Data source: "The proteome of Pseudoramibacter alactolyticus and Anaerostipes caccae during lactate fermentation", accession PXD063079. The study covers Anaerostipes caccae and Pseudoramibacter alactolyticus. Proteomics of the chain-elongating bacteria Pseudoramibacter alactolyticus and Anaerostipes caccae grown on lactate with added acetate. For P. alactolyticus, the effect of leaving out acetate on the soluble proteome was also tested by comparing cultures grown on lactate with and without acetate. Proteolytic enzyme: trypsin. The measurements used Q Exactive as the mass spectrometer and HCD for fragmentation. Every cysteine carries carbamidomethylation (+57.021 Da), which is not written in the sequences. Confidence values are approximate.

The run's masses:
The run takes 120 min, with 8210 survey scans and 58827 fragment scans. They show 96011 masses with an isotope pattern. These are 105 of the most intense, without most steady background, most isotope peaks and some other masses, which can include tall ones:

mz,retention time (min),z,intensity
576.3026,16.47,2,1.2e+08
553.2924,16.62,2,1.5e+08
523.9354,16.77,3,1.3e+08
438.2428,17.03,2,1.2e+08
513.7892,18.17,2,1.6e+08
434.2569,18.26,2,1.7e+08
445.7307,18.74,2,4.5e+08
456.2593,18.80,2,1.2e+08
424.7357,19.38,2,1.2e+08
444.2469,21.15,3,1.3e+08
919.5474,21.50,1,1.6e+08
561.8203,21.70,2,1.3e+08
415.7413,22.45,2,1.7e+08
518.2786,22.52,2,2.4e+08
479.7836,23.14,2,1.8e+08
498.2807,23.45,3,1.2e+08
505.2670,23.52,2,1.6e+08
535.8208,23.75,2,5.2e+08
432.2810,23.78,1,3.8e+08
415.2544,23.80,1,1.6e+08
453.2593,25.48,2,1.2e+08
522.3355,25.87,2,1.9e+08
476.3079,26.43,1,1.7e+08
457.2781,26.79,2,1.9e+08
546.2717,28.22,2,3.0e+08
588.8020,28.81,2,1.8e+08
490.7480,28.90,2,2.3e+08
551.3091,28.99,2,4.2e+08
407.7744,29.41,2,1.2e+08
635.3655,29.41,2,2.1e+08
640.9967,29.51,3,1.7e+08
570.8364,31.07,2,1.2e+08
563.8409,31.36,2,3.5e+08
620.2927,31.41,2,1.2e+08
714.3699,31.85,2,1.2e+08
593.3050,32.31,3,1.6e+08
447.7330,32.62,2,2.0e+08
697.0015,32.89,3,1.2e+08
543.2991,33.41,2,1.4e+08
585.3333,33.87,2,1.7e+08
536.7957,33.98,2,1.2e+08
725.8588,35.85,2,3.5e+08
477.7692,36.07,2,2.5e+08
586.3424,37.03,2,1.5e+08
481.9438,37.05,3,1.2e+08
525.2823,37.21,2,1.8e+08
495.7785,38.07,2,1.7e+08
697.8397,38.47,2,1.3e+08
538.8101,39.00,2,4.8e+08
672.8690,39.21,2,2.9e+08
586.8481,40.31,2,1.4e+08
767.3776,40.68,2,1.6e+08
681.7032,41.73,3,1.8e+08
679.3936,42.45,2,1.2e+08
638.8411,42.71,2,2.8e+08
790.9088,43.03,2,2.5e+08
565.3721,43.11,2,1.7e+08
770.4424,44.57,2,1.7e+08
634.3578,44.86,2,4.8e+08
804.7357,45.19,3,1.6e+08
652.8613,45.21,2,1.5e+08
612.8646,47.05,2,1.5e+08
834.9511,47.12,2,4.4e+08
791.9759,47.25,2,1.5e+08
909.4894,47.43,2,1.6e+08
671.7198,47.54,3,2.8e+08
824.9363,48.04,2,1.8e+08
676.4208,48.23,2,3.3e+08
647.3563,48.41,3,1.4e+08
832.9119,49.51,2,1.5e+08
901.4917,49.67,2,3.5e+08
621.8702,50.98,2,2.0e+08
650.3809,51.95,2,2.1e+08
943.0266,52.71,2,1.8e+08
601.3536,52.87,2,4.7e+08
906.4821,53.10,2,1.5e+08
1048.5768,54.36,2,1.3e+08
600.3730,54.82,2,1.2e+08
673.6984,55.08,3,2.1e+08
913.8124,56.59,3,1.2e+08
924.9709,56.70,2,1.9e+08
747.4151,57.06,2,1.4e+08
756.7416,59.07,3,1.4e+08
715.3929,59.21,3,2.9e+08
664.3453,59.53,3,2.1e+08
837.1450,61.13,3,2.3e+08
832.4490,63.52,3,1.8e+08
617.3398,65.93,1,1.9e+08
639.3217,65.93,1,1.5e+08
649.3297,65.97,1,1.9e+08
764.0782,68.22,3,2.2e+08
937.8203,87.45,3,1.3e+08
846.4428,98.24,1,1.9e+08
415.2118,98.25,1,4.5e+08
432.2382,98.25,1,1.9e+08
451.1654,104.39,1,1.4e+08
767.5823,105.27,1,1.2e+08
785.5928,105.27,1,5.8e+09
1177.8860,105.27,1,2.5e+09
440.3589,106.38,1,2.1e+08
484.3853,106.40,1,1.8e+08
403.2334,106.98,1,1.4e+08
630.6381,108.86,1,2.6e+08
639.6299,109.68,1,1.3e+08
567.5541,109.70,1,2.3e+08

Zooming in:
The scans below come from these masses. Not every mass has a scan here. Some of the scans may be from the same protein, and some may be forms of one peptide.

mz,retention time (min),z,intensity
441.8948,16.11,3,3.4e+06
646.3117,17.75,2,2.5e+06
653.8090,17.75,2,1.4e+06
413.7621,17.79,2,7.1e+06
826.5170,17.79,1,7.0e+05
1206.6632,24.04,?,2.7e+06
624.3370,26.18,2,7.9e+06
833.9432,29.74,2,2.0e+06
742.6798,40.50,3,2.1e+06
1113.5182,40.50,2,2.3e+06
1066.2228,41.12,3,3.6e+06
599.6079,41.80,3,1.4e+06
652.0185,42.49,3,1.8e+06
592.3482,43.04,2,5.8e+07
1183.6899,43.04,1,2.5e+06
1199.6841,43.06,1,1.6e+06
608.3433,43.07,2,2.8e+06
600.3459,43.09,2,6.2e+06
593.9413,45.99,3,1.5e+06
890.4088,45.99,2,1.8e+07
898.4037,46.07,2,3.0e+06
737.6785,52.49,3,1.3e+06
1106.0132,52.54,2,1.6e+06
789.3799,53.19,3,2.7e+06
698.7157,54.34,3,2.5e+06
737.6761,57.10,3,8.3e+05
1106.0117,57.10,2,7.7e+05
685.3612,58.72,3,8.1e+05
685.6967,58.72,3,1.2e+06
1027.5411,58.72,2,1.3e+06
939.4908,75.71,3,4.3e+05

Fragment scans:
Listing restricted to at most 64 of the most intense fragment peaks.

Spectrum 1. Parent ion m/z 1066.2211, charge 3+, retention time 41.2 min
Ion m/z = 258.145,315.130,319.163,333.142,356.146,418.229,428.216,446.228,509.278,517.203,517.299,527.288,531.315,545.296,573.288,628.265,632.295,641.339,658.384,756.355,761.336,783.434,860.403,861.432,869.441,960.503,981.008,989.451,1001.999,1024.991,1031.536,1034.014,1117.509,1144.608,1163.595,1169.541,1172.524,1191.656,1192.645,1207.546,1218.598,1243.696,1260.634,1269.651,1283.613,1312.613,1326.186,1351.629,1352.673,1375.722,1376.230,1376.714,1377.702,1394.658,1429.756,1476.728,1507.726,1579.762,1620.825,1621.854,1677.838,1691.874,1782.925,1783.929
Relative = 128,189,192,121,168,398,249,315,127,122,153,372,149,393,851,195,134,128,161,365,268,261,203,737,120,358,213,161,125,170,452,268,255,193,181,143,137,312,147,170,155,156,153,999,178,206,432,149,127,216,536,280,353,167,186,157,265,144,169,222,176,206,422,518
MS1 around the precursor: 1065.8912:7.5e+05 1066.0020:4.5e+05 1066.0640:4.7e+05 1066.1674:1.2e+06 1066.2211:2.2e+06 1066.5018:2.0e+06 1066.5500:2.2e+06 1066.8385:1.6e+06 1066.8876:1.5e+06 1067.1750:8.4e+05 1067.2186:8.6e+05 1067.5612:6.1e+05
Annotation: 319.163 is y3 +DGK; 531.315 is y5 +VI; 861.432 is y9; 960.503 is y10 +V; 1031.536 is y11 +A; 1243.696 is y13 +VI; 1429.756 is y15 +GE; 1782.925 is y18 +PQQ; 1163.595 is y23++; 1269.651 is y25++ +PD; 1326.186 is y26++ +L; 1375.722 is y27++ +V; 333.142 is b4; 446.228 is b5 +I; 545.296 is b6 +V; 658.384 is b7 +L; 1260.634 is y25-H2O++; 315.130 is b4-H2O; 428.216 is b5-H2O; 527.288 is b6-H2O; 1620.825 is b16-H2O; 418.229 is a5; 517.299 is a6; 258.145 is internal EK; 1376.230 is y27++ iso1; 1783.929 is y18 iso1
Potential peptides:
1. TSSGIVLPDSAQEKPQQGEVIAVGSGEVIDGK picked at isotope +1, 0.90

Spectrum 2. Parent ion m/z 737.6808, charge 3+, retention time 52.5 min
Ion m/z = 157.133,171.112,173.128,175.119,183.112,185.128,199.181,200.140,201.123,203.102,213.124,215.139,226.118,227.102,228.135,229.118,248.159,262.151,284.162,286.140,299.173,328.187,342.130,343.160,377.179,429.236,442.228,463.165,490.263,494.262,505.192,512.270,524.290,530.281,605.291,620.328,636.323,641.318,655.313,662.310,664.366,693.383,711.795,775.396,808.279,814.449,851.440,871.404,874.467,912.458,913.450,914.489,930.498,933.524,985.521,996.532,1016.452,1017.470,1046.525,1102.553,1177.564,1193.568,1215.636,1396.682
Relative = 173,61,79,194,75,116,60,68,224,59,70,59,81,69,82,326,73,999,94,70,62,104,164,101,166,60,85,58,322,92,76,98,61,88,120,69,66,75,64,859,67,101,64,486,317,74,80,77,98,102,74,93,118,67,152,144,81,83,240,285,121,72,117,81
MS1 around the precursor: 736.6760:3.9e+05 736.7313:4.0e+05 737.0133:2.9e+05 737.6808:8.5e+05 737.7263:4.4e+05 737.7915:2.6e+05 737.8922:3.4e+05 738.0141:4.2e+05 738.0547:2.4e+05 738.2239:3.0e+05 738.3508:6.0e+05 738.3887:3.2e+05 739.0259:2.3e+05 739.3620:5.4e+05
Annotation: 175.119 is y1 +R; 262.151 is y2 +S; 377.179 is y3 +N[Deamidated]; 490.263 is y4 +I; 605.291 is y5 +D; 662.310 is y6 +G; 775.396 is y7 +I; 874.467 is y8 +V; 1046.525 is y10 +GD; 1177.564 is y11 +M; 229.118 is b2 +VE; 328.187 is b3 +V; 429.236 is b4 +T; 530.281 is b5 +T; 871.404 is b8 +PED; 512.270 is b5-H2O; 1016.452 is b9-H2O; 201.123 is a2; 171.112 is internal IG; 203.102 is internal TT; 227.102 is internal PE; 286.140 is internal IGD; 342.130 is internal PED; 505.192 is internal PEDY
Potential peptides:
1. VEVTTPEDYMGDVIGDIN[Deamidated]SR, 0.99

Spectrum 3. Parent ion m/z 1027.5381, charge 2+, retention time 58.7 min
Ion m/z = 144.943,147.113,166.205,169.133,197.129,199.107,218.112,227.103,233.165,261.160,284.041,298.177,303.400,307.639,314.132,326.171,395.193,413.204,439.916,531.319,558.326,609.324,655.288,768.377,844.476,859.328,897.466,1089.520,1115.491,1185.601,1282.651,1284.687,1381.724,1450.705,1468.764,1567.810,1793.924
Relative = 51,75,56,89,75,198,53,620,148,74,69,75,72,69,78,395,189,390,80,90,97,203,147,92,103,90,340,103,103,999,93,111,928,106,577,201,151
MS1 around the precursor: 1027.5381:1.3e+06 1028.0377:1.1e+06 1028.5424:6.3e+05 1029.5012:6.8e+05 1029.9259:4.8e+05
Annotation: 147.113 is y1 +K; 531.319 is y5; 844.476 is y8 +IEA; 1185.601 is y11 +PDE; 1284.687 is y12 +V; 1381.724 is y13 +P; 1468.764 is y14 +S; 1567.810 is y15 +V; 1793.924 is y17 +PE; 897.466 is y17++; 261.160 is b2 +FI; 233.165 is a2; 169.133 is internal PV-CO; 197.129 is internal PV; 199.107 is internal PE-CO; 227.103 is internal PE; 326.171 is internal PEV; 413.204 is internal PEVS; 609.324 is internal PEVSPV
Potential peptides:
1. FIPEVSPVPDEIEAIAEAK, 0.99

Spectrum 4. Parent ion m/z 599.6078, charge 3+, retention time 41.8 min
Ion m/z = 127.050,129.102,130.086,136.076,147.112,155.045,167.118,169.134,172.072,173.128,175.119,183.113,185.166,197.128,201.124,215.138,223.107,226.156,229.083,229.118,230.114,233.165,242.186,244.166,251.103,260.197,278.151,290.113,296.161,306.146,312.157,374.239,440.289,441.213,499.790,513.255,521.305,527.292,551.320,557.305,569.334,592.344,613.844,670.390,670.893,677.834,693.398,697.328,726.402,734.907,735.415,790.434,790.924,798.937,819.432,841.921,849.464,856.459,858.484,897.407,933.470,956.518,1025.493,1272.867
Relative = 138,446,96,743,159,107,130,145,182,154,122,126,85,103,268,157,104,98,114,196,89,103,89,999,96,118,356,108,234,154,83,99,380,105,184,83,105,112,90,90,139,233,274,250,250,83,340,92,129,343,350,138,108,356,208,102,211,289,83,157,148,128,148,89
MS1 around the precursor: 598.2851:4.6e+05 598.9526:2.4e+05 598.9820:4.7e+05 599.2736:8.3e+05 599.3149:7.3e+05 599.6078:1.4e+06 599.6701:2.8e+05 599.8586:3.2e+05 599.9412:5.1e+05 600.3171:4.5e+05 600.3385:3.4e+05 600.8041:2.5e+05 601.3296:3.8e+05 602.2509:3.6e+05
Annotation: 147.112 is y1 +K; 244.166 is y2 +P; 440.289 is y4 +PV; 569.334 is y5 +E; 819.432 is y7 +SY; 933.470 is y8 +N; 172.072 is b2 +GN; 129.102 is y1-H2O; 130.086 is y1-NH3; 226.156 is y2-H2O; 551.320 is y5-H2O; 155.045 is b2-NH3; 136.076 is imm. Y
Potential peptides:
1. GNYSM[Oxidation]FFNSYEPVPK picked at isotope +1, 0.99

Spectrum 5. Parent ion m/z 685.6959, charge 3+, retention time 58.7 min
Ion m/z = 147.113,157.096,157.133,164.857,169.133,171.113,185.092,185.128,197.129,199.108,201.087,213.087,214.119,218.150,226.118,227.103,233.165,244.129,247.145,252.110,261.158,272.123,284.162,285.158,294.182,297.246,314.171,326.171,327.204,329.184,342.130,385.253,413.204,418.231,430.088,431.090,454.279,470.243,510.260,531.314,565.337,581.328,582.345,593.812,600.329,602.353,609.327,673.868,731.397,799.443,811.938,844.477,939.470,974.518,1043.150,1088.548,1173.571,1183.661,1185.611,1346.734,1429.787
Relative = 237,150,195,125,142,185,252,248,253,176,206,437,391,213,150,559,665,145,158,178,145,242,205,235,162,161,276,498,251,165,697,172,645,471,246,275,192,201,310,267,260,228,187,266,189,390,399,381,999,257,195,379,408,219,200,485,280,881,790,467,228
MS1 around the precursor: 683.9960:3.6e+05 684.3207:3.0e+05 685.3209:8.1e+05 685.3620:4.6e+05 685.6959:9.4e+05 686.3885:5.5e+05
Annotation: 147.113 is y1 +K; 218.150 is y2 +A; 418.231 is y4 +AE; 531.314 is y5 +I; 602.353 is y6 +A; 731.397 is y7 +E; 844.477 is y8 +I; 1088.548 is y10 +DE; 1185.611 is y11 +P; 261.158 is b2 +FI; 329.184 is y3-H2O; 233.165 is a2; 272.123 is internal AEA; 284.162 is internal VSP; 294.182 is internal PVP; 314.171 is internal IEA; 326.171 is internal PEV; 342.130 is internal PDE; 413.204 is internal PEVS; 510.260 is internal PEVSP; 609.327 is internal PEVSPV
Potential peptides:
1. FIPEVSPVPDEIEAIAEAK picked at isotope +1, 0.99

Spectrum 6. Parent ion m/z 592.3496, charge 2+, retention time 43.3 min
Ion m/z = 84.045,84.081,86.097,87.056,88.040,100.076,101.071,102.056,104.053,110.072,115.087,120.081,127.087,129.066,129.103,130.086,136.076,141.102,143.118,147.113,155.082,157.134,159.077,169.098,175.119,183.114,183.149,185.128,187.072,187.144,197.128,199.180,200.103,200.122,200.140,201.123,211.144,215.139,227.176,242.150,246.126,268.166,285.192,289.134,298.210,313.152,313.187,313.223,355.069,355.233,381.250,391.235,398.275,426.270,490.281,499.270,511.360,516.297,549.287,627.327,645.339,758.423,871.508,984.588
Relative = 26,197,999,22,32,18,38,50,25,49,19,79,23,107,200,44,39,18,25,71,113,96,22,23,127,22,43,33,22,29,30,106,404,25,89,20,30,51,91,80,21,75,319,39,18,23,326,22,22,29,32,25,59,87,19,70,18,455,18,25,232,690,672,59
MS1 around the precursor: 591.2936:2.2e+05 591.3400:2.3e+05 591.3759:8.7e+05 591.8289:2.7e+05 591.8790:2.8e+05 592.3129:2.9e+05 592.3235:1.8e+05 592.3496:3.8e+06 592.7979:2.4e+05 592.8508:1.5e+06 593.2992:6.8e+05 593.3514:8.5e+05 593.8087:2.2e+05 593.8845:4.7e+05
Annotation: 175.119 is y1 +R; 516.297 is y4 +PIM; 645.339 is y5 +E; 758.423 is y6 +L; 871.508 is y7 +I; 984.588 is y8 +I; 129.066 is b2 +AG; 200.103 is b3 +A; 313.187 is b4 +I; 426.270 is b5 +I; 289.134 is y2-NH3; 499.270 is y4-NH3; 627.327 is y5-H2O; 101.071 is a2; 285.192 is a4; 398.275 is a5; 157.134 is internal AI-CO; 183.149 is internal PI-CO; 185.128 is internal AI; 199.180 is internal II-CO; 211.144 is internal PI; 227.176 is internal II; 242.150 is internal GAI; 298.210 is internal AII; 355.233 is internal GAII; 84.045 is imm. E-H2O; 86.097 is imm. L/I; 102.056 is imm. E; 104.053 is imm. M
Potential peptides:
1. AGAIILEPIMR, 0.99

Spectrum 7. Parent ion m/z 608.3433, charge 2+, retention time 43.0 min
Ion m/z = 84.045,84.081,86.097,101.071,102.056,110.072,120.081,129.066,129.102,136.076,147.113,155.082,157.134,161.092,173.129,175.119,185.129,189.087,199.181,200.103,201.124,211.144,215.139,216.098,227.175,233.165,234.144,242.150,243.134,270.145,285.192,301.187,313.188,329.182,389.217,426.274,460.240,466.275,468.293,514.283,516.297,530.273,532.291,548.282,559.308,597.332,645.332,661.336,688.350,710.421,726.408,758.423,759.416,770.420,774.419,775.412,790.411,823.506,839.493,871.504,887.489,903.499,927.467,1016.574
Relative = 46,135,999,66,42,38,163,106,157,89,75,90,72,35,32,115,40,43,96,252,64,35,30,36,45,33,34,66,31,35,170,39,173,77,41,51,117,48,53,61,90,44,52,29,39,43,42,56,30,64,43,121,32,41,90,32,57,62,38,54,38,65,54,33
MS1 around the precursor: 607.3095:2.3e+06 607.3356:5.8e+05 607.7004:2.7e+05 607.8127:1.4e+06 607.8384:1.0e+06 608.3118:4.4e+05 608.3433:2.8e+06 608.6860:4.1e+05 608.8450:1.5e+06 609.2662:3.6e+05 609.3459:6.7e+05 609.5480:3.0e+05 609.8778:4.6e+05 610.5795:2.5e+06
Annotation: 175.119 is y1 +R; 548.282 is y4 +PIM[Dioxidation]; 790.411 is y6 +LE; 903.499 is y7 +I; 1016.574 is y8 +I; 129.066 is b2 +AG; 200.103 is b3 +A; 313.188 is b4 +I; 426.274 is b5 +I; 530.273 is y4-H2O; 101.071 is a2; 285.192 is a4; 242.150 is internal GAI; 84.045 is imm. E-H2O; 86.097 is imm. L/I; 102.056 is imm. E
Potential peptides:
1. AGAIILEPIM[Dioxidation]R, 0.40

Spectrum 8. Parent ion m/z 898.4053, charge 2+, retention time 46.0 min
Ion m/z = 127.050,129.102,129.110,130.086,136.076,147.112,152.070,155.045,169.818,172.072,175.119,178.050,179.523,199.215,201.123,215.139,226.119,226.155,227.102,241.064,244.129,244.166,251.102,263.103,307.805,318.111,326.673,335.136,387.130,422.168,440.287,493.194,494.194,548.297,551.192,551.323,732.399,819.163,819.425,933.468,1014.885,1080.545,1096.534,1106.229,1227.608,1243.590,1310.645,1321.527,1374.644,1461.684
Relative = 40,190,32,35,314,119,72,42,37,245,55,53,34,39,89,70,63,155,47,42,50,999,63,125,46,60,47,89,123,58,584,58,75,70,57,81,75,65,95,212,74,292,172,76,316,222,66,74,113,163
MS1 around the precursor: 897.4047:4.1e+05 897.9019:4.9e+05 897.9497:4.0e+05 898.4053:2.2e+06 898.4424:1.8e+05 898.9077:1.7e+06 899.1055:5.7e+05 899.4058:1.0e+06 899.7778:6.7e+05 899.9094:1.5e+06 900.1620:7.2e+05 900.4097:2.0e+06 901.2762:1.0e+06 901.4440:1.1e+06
Annotation: 147.112 is y1 +K; 244.166 is y2 +P; 440.287 is y4 +PV; 732.399 is y6 +YE; 819.425 is y7 +S; 933.468 is y8 +N; 1080.545 is y9 +F; 1227.608 is y10 +F; 1374.644 is y11 +M[Oxidation]; 1461.684 is y12 +S; 172.072 is b2 +GN; 335.136 is b3 +Y; 422.168 is b4 +S; 129.102 is y1-H2O; 130.086 is y1-NH3; 226.155 is y2-H2O; 551.323 is y5-H2O; 1310.645 is y11-CH4SO; 155.045 is b2-NH3; 318.111 is b3-NH3; 551.192 is b5-H2O; 227.102 is internal EP; 251.102 is internal YS; 136.076 is imm. Y
Potential peptides:
1. GNYSM[Oxidation]FFNSYEPVPK, 0.99

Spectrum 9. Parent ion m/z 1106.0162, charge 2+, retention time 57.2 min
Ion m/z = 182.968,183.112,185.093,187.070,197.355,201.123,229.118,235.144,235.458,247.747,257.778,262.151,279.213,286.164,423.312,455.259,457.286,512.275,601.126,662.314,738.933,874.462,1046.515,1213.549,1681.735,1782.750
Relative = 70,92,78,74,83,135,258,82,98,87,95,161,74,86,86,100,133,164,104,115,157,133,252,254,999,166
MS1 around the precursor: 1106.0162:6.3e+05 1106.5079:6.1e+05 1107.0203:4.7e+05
Same neutral mass as scan 2, in a different charge state, but 5 min later. The peaks in common include that scan's b2, y2, y6, y8 and y10.
Annotation: 262.151 is y2 +SR; 662.314 is y6; 874.462 is y8 +VI; 1046.515 is y10 +GD; 1681.735 is y15; 229.118 is b2 +VE; 512.275 is b5-H2O; 201.123 is a2
Potential peptides:
1. VEVTTPEDYMGDVIGDIN[Deamidated]SR, 0.90

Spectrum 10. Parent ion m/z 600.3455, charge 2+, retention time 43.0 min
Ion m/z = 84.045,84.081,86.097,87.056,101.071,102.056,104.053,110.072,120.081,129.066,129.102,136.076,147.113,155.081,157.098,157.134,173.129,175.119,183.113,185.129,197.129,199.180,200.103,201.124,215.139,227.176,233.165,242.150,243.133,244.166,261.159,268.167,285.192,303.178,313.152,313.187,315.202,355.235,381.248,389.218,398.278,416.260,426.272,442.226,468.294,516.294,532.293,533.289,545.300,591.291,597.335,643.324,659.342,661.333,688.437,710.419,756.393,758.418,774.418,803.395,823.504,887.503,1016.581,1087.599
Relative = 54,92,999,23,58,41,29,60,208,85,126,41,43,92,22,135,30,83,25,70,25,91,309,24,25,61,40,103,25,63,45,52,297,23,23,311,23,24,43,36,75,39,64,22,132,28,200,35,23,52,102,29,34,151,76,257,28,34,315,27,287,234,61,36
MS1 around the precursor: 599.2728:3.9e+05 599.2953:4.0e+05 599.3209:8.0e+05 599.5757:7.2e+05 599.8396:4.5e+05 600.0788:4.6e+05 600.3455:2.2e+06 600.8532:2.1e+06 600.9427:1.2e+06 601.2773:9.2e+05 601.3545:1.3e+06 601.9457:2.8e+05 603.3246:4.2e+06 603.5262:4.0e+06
Compared with scan 6, this peptide measures about 15.99 Da heavier. Shared peaks include that scan's b2, b3, b4, b5 and y1. Shifted by that mass: scan 6's y4 to 532.293, y5 to 661.333, y6 to 774.418, y7 to 887.503.
Annotation: 175.119 is y1 +R; 532.293 is y4 +PIM[Oxidation]; 661.333 is y5 +E; 774.418 is y6 +L; 887.503 is y7 +I; 129.066 is b2 +AG; 200.103 is b3 +A; 313.187 is b4 +I; 426.272 is b5 +I; 468.294 is y4-CH4SO; 597.335 is y5-CH4SO; 643.324 is y5-H2O; 710.419 is y6-CH4SO; 823.504 is y7-CH4SO; 101.071 is a2; 285.192 is a4; 398.278 is a5; 157.134 is internal AI-CO; 185.129 is internal AI; 199.180 is internal II-CO; 215.139 is internal LE-CO; 227.176 is internal II; 242.150 is internal GAI; 243.133 is internal LE; 355.235 is internal GAII; 84.045 is imm. E-H2O; 86.097 is imm. L/I; 102.056 is imm. E; 104.053 is imm. M
Potential peptides:
1. AGAIILEPIM[Oxidation]R, 0.99

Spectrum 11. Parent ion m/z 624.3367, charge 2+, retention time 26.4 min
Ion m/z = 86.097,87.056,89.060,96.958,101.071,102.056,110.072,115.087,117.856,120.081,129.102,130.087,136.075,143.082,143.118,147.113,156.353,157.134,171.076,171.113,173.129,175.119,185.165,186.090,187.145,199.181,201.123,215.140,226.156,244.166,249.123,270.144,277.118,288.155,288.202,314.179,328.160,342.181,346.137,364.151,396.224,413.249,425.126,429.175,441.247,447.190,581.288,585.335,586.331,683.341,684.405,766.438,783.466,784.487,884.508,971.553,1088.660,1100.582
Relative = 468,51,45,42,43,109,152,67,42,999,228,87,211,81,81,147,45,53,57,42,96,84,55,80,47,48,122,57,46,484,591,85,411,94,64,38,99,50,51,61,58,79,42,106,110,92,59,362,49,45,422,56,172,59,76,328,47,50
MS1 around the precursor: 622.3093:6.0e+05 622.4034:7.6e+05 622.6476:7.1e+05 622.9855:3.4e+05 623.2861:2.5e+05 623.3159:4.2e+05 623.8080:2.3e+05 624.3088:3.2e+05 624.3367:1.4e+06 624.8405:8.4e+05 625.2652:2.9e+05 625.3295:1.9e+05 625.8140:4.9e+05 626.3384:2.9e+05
Annotation: 147.113 is y1 +K; 244.166 is y2 +P; 585.335 is y6; 684.405 is y7 +V; 783.466 is y8 +V; 971.553 is y10 +ST; 277.118 is b2 +FE; 364.151 is b3 +S; 129.102 is y1-H2O; 130.087 is y1-NH3; 226.156 is y2-H2O; 766.438 is y8-NH3; 346.137 is b3-H2O; 447.190 is b4-H2O; 249.123 is a2; 173.129 is internal TV-CO; 201.123 is internal TV; 270.144 is internal STV-H2O; 288.155 is internal STV; 328.160 is internal VGGN; 86.097 is imm. L/I; 87.056 is imm. N; 102.056 is imm. E; 120.081 is imm. F
Potential peptides:
1. FESTVVGGNIPK, 0.99

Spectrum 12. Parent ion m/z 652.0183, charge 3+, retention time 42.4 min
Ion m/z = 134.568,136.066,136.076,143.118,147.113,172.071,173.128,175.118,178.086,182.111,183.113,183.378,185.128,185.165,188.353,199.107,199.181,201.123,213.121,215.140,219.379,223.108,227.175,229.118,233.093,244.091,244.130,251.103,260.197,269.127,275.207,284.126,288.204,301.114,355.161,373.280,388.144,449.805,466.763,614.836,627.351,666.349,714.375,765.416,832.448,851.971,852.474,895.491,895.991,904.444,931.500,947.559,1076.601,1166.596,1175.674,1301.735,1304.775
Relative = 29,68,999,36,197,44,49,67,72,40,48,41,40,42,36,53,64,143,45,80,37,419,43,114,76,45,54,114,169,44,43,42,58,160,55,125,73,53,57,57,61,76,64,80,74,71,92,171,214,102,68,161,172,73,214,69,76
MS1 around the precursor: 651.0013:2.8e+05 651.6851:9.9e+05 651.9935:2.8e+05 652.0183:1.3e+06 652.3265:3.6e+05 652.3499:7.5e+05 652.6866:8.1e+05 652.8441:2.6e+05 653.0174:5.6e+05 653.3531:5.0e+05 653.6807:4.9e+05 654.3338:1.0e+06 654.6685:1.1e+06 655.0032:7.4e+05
Annotation: 147.113 is y1 +K; 260.197 is y2 +I; 373.280 is y3 +I; 947.559 is y8; 1076.601 is y9 +E; 1175.674 is y10 +V; 851.971 is y15++; 895.491 is y16++ +S; 251.103 is b2 +YS; 233.093 is b2-H2O; 223.108 is a2; 172.071 is internal GN; 199.181 is internal LI-CO; 201.123 is internal EV-CO; 227.175 is internal LI; 229.118 is internal EV; 244.091 is internal NE; 301.114 is internal GNE; 388.144 is internal SGNE; 136.076 is imm. Y; 852.474 is y15++ iso1; 895.991 is y16++ iso1
Potential peptides:
1. YSGNEVKVEGEQFLIIK picked at isotope +1, 0.99

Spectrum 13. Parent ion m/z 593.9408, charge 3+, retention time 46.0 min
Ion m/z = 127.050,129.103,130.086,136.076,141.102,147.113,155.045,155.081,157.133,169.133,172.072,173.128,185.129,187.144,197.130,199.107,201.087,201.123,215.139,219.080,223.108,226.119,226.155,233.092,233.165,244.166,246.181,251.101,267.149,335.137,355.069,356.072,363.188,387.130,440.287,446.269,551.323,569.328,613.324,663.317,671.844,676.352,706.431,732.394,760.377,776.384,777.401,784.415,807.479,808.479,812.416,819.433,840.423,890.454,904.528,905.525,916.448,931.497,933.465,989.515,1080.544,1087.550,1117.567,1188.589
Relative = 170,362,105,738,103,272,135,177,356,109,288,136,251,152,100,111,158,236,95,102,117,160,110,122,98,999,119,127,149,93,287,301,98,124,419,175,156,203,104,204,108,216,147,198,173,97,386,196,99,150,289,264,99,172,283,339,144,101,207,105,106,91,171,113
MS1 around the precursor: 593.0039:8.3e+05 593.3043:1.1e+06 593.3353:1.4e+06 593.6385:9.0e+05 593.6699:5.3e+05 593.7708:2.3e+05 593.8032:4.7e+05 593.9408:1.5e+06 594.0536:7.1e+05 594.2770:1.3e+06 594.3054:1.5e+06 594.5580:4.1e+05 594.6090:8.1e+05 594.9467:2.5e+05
Relative to scan 8, the neutral mass is about 16.00 Da lighter. Shared peaks include scan 8's b3, y1, y2, y4, y6, y7, y8 and y9.
Annotation: 147.113 is y1 +K; 244.166 is y2 +P; 440.287 is y4 +PV; 569.328 is y5 +E; 732.394 is y6 +Y; 819.433 is y7 +S; 933.465 is y8 +N; 1080.544 is y9 +F; 172.072 is b2 +GN; 335.137 is b3 +Y; 129.103 is y1-H2O; 130.086 is y1-NH3; 226.155 is y2-H2O; 551.323 is y5-H2O; 916.448 is y8-NH3; 155.045 is b2-NH3; 136.076 is imm. Y
Potential peptides:
1. GNYSMFFNSYEPVPK, 0.99

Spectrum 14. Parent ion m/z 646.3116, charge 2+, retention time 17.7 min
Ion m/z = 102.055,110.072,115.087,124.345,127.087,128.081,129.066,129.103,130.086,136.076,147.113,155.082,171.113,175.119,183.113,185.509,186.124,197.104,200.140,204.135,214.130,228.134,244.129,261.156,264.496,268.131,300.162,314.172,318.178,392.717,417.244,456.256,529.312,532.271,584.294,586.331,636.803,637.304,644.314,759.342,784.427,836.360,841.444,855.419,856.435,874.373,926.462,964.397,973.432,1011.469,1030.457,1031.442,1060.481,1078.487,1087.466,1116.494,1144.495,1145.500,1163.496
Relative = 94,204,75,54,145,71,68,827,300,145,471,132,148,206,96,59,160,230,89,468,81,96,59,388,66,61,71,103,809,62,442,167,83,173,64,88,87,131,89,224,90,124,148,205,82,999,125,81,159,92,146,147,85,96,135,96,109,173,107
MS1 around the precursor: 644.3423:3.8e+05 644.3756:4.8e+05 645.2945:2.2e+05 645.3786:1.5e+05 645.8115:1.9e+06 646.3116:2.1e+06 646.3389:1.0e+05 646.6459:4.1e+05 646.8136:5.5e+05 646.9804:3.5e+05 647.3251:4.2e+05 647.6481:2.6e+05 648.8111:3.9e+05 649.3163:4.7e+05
Annotation: 147.113 is y1 +K; 204.135 is y2 +G; 261.156 is y3 +G; 318.178 is y4 +G; 417.244 is y5 +V; 532.271 is y6 +D; 964.397 is y10; 214.130 is b2 +GR; 456.256 is b4 +IE; 644.314 is b6 +GM; 759.342 is b7 +D; 874.373 is b8 +D; 973.432 is b9 +V; 1030.457 is b10 +G; 1087.466 is b11 +G; 1144.495 is b12 +G; 129.103 is y1-H2O; 130.086 is y1-NH3; 186.124 is y2-H2O; 244.129 is y3-NH3; 1060.481 is y11-NH3; 197.104 is b2-NH3; 636.803 is parent-H2O++; 637.304 is parent-NH3++; 102.055 is imm. E; 1145.500 is b12 iso1
Potential peptides:
1. GRIEGMDDVGGGK picked at isotope +1, 0.99

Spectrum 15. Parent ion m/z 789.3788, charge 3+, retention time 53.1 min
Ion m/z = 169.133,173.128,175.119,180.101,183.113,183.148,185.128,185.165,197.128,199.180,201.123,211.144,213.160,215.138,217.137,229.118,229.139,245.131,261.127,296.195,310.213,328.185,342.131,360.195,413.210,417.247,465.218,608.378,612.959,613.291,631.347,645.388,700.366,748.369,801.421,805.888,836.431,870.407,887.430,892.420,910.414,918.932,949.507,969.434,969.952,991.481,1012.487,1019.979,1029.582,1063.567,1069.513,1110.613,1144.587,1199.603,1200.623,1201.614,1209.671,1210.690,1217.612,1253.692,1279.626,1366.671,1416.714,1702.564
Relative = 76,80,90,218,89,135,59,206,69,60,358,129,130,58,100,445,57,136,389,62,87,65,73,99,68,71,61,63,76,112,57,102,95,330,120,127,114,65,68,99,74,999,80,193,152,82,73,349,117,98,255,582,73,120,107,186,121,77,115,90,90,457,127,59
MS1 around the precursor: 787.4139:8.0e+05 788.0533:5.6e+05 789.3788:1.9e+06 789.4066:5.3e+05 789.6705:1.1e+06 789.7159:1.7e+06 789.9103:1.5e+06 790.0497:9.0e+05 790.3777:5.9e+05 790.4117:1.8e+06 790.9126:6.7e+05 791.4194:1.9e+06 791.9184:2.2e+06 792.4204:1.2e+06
Against scan 2, this peptide measures about 155.09 Da heavier. The peaks in common include that scan's b2, b3 and y1. Moved by the same mass: that scan's y8 to 1029.582 (y9 here), y10 to 1201.614 (y11 here).
Annotation: 175.119 is y1 +R; 1029.582 is y9; 1201.614 is y11 +GD; 748.369 is y13++ +YM; 805.888 is y14++ +D; 870.407 is y15++ +E; 918.932 is y16++ +P; 1019.979 is y18++ +TT; 1069.513 is y19++ +V; 229.118 is b2 +VE; 328.185 is b3 +V; 910.414 is y16-NH3++; 201.123 is a2; 342.131 is internal PED
Potential peptides:
1. VEVTTPEDYMGDVIGDINSRR, 0.90

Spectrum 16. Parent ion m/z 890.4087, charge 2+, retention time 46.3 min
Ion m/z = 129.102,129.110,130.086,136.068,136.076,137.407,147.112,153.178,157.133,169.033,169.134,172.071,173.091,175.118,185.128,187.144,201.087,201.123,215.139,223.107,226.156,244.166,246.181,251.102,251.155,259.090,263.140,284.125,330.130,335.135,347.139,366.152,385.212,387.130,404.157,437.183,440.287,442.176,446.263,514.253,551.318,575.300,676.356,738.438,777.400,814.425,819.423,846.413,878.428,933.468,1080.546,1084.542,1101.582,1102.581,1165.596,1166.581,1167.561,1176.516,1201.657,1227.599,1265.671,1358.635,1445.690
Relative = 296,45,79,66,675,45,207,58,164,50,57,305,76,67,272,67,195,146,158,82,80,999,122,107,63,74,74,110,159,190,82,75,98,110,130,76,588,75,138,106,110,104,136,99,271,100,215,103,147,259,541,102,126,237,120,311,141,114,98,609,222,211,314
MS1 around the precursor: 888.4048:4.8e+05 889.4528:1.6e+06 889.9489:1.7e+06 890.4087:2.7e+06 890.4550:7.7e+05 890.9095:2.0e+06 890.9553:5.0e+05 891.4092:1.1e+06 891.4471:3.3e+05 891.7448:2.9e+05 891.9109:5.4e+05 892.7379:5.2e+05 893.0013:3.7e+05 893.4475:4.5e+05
The same neutral mass as scan 13, at another charge and at about the same time. The peaks in common include that scan's b2, b3, y1, y2, y4, y7, y8 and y9.
Annotation: 147.112 is y1 +K; 244.166 is y2 +P; 440.287 is y4 +PV; 819.423 is y7 +SYE; 933.468 is y8 +N; 1080.546 is y9 +F; 1227.599 is y10 +F; 1358.635 is y11 +M; 1445.690 is y12 +S; 172.071 is b2 +GN; 335.135 is b3 +Y; 129.102 is y1-H2O; 130.086 is y1-NH3; 226.156 is y2-H2O; 551.318 is y5-H2O; 404.157 is b4-H2O; 223.107 is internal YS-CO; 251.102 is internal YS; 136.076 is imm. Y
Potential peptides:
1. GNYSMFFNSYEPVPK, 0.99
Probably mixed in: ALAEEVM[Oxidation]QLTTEAEVK/2 at m/z 889.45, with 185.128 is b2; 246.181 is y2; 446.263 is y4; 514.253 is b5; 575.300 is y5; 676.356 is y6; 777.400 is y7

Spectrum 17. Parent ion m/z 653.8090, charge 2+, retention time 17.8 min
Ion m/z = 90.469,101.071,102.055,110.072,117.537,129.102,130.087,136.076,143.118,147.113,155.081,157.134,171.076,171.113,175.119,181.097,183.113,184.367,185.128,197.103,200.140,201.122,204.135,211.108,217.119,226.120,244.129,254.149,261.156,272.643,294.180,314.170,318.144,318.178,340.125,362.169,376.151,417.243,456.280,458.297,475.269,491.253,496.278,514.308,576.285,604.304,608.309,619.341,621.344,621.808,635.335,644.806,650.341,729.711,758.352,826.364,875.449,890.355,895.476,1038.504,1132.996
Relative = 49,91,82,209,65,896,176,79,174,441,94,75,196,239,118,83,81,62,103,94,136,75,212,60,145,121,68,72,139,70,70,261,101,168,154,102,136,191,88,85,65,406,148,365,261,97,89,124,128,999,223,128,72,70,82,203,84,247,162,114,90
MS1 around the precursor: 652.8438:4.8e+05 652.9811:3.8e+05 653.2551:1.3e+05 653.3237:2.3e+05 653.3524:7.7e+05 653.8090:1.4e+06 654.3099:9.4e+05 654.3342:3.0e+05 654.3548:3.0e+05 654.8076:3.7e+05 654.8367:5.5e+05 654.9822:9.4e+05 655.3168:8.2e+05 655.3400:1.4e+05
Annotation: 147.113 is y1 +K; 204.135 is y2 +G; 261.156 is y3 +G; 318.178 is y4 +G; 417.243 is y5 +V; 129.102 is y1-H2O; 130.087 is y1-NH3; 244.129 is y3-NH3; 197.103 is b2-NH3; 826.364 is b8-CH4SO; 621.808 is parent-CH4SO++; 644.806 is parent-H2O++; 102.055 is imm. E
Potential peptides:
1. GRIEGM[Oxidation]DDVGGGK, 0.90

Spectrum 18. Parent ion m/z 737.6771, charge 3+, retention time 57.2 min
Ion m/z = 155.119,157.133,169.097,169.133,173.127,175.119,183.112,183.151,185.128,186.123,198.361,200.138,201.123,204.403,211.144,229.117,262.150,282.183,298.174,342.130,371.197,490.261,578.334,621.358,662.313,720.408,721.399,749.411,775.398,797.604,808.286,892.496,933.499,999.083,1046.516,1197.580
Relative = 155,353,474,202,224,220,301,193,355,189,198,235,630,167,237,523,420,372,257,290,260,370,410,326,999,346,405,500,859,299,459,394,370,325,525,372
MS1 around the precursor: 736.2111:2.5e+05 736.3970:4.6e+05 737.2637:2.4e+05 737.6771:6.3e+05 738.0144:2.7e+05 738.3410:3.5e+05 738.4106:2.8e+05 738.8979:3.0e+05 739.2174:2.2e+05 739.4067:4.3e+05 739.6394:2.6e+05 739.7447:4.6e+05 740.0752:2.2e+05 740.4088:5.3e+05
Same neutral mass as scan 9, in a different charge state and at about the same time. The peaks in common include that scan's b2, y2, y6 and y10.
Annotation: 175.119 is y1 +R; 262.150 is y2 +S; 490.261 is y4 +IN[Deamidated]; 662.313 is y6 +GD; 775.398 is y7 +I; 1046.516 is y10 +GDV; 229.117 is b2 +VE; 201.123 is a2; 342.130 is internal PED
Potential peptides:
1. VEVTTPEDYMGDVIGDIN[Deamidated]SR, 0.90

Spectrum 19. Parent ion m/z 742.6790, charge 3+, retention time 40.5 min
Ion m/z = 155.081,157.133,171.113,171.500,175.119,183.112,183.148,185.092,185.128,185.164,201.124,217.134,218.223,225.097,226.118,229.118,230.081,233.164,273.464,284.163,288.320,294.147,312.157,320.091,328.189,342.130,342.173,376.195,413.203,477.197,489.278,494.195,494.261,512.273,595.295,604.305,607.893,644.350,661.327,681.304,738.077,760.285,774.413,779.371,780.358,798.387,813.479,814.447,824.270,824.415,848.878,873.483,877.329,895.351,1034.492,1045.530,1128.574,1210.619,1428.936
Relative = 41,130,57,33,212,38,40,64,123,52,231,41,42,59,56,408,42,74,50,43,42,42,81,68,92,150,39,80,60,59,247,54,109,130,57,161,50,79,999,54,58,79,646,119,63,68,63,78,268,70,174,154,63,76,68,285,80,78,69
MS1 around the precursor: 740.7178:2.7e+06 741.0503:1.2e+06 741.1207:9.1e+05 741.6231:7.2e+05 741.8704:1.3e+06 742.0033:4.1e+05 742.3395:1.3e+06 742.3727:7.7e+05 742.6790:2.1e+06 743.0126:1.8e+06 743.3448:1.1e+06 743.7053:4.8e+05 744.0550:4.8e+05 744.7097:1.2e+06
Relative to scan 2, this peptide measures about 14.99 Da heavier. The peaks in common include scan 2's b2, b3 and y1.
Annotation: 175.119 is y1 +R; 376.195 is y3 +NS; 489.278 is y4 +I; 604.305 is y5 +D; 661.327 is y6 +G; 774.413 is y7 +I; 873.483 is y8 +V; 1045.530 is y10 +GD; 848.878 is y15++; 229.118 is b2 +VE; 328.189 is b3 +V; 294.147 is y5-NH3++; 512.273 is b5-H2O; 201.124 is a2; 171.113 is internal IG; 320.091 is internal M[Oxidation]GD; 342.130 is internal PED
Potential peptides:
1. VEVTTPEDYM[Oxidation]GDVIGDINSR, 0.99

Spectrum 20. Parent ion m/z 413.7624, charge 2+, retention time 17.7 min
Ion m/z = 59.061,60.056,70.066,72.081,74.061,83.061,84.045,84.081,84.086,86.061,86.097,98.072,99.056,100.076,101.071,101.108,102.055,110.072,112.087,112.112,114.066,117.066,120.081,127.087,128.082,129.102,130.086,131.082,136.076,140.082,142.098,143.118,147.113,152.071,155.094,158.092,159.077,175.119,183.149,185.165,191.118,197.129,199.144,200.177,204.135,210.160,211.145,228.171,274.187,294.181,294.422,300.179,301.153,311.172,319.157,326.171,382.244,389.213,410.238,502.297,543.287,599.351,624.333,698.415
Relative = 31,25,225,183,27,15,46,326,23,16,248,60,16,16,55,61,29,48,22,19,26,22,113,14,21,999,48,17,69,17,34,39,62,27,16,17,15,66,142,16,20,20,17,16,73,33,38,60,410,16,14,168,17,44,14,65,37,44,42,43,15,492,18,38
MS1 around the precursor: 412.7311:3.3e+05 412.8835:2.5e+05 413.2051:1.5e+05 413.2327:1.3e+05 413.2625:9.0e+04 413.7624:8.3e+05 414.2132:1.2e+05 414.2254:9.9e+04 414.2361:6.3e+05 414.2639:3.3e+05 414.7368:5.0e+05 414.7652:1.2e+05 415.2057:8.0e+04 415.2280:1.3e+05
Annotation: 175.119 is y1 +R; 274.187 is y2 +V; 389.213 is y3 +D; 502.297 is y4 +L; 599.351 is y5 +P; 300.179 is y5++; 698.415 is y6 +V; 228.171 is b2 +KV; 158.092 is y1-NH3; 210.160 is b2-H2O; 211.145 is b2-NH3; 101.108 is a1; 200.177 is a2; 197.129 is internal VP; 326.171 is internal PLD; 70.066 is imm. P; 72.081 is imm. V; 84.081 is imm. K-NH3; 86.097 is imm. L/I; 112.087 is imm. R-NH3
Potential peptides:
1. KVPLDVR, 0.99

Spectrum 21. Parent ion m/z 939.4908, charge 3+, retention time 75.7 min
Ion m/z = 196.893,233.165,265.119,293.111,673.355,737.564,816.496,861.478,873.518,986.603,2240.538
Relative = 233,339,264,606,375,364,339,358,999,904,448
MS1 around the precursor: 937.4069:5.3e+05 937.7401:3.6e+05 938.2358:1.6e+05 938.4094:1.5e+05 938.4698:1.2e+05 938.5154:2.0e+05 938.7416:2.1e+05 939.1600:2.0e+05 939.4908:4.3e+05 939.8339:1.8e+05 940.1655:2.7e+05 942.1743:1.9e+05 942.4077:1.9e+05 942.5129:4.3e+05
Annotation: 816.496 is y8; 873.518 is y9 +G; 986.603 is y10 +L; 293.111 is b2 +EY; 673.355 is b6; 265.119 is a2
Potential peptides:
1. EYIPAVGAGIEEAAQ[Deamidated]CGILGGFPVLGVK, 0.50
2. EYIPAVGAGIEEAAQCGILGGFPVLGVK picked at isotope +1, 0.10
The 1 Da shift has two readings: isotope or deamidation.

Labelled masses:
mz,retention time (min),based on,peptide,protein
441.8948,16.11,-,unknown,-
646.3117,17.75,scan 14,GRIEGMDDVGGGK picked at isotope +1,fusA
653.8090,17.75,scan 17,GRIEGM[Oxidation]DDVGGGK,fusA
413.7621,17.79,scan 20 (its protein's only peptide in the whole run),KVPLDVR,groS (rests on one peptide)
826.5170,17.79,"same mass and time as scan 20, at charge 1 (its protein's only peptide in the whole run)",KVPLDVR,groS (rests on one peptide)
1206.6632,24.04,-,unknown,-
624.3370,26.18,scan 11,FESTVVGGNIPK,fusA
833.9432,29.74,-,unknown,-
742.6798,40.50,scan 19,VEVTTPEDYM[Oxidation]GDVIGDINSR,fusA
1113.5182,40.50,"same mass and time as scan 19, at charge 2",VEVTTPEDYM[Oxidation]GDVIGDINSR,fusA
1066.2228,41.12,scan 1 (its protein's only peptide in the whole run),TSSGIVLPDSAQEKPQQGEVIAVGSGEVIDGK picked at isotope +1,groS (rests on one peptide)
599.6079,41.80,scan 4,GNYSM[Oxidation]FFNSYEPVPK picked at isotope +1,fusA
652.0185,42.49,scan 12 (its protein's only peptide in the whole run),YSGNEVKVEGEQFLIIK picked at isotope +1,groS (rests on one peptide)
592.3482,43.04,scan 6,AGAIILEPIMR,fusA
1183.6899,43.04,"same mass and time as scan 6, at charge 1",AGAIILEPIMR,fusA
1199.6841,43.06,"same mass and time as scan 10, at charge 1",AGAIILEPIM[Oxidation]R,fusA
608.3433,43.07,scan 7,AGAIILEPIM[Dioxidation]R (only a guess),"fusA, if the peptide is right"
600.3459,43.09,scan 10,AGAIILEPIM[Oxidation]R,fusA
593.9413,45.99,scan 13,GNYSMFFNSYEPVPK,fusA
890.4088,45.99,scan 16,GNYSMFFNSYEPVPK,fusA
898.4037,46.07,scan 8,GNYSM[Oxidation]FFNSYEPVPK,fusA
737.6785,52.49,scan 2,VEVTTPEDYMGDVIGDIN[Deamidated]SR,fusA
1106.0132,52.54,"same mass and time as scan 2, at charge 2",VEVTTPEDYMGDVIGDIN[Deamidated]SR,fusA
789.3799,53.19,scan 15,VEVTTPEDYMGDVIGDINSRR,fusA
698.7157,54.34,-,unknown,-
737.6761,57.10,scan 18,VEVTTPEDYMGDVIGDIN[Deamidated]SR,fusA
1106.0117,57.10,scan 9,VEVTTPEDYMGDVIGDIN[Deamidated]SR,fusA
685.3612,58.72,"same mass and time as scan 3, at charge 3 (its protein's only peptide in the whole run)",FIPEVSPVPDEIEAIAEAK,Uncharacterized protein (B0MA30) (rests on one peptide)
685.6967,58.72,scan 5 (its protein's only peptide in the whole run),FIPEVSPVPDEIEAIAEAK picked at isotope +1,Uncharacterized protein (B0MA30) (rests on one peptide)
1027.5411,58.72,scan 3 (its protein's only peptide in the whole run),FIPEVSPVPDEIEAIAEAK,Uncharacterized protein (B0MA30) (rests on one peptide)
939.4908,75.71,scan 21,EYIPAVGAGIEEAAQ[Deamidated]CGILGGFPVLGVK (only a guess),"fusA, if the peptide is right"

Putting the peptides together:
- Scans 1, 12 and 20: 3 peptides of Co-chaperonin GroES (groS, E6MF27, Pseudoramibacter alactolyticus). These scans cover residues 21-59 and 69-85 of its 94 residues.
- Scans 2, 4, 6, 8, 9, 10, 11, 13, 14, 15, 16, 17, 18 and 19: 6 peptides of Elongation factor G (fusA, B0MHE9, Anaerostipes caccae). These scans cover residues 521-532, 593-637 and 663-677 of its 689 residues. Scans 7 and 21 may belong here too.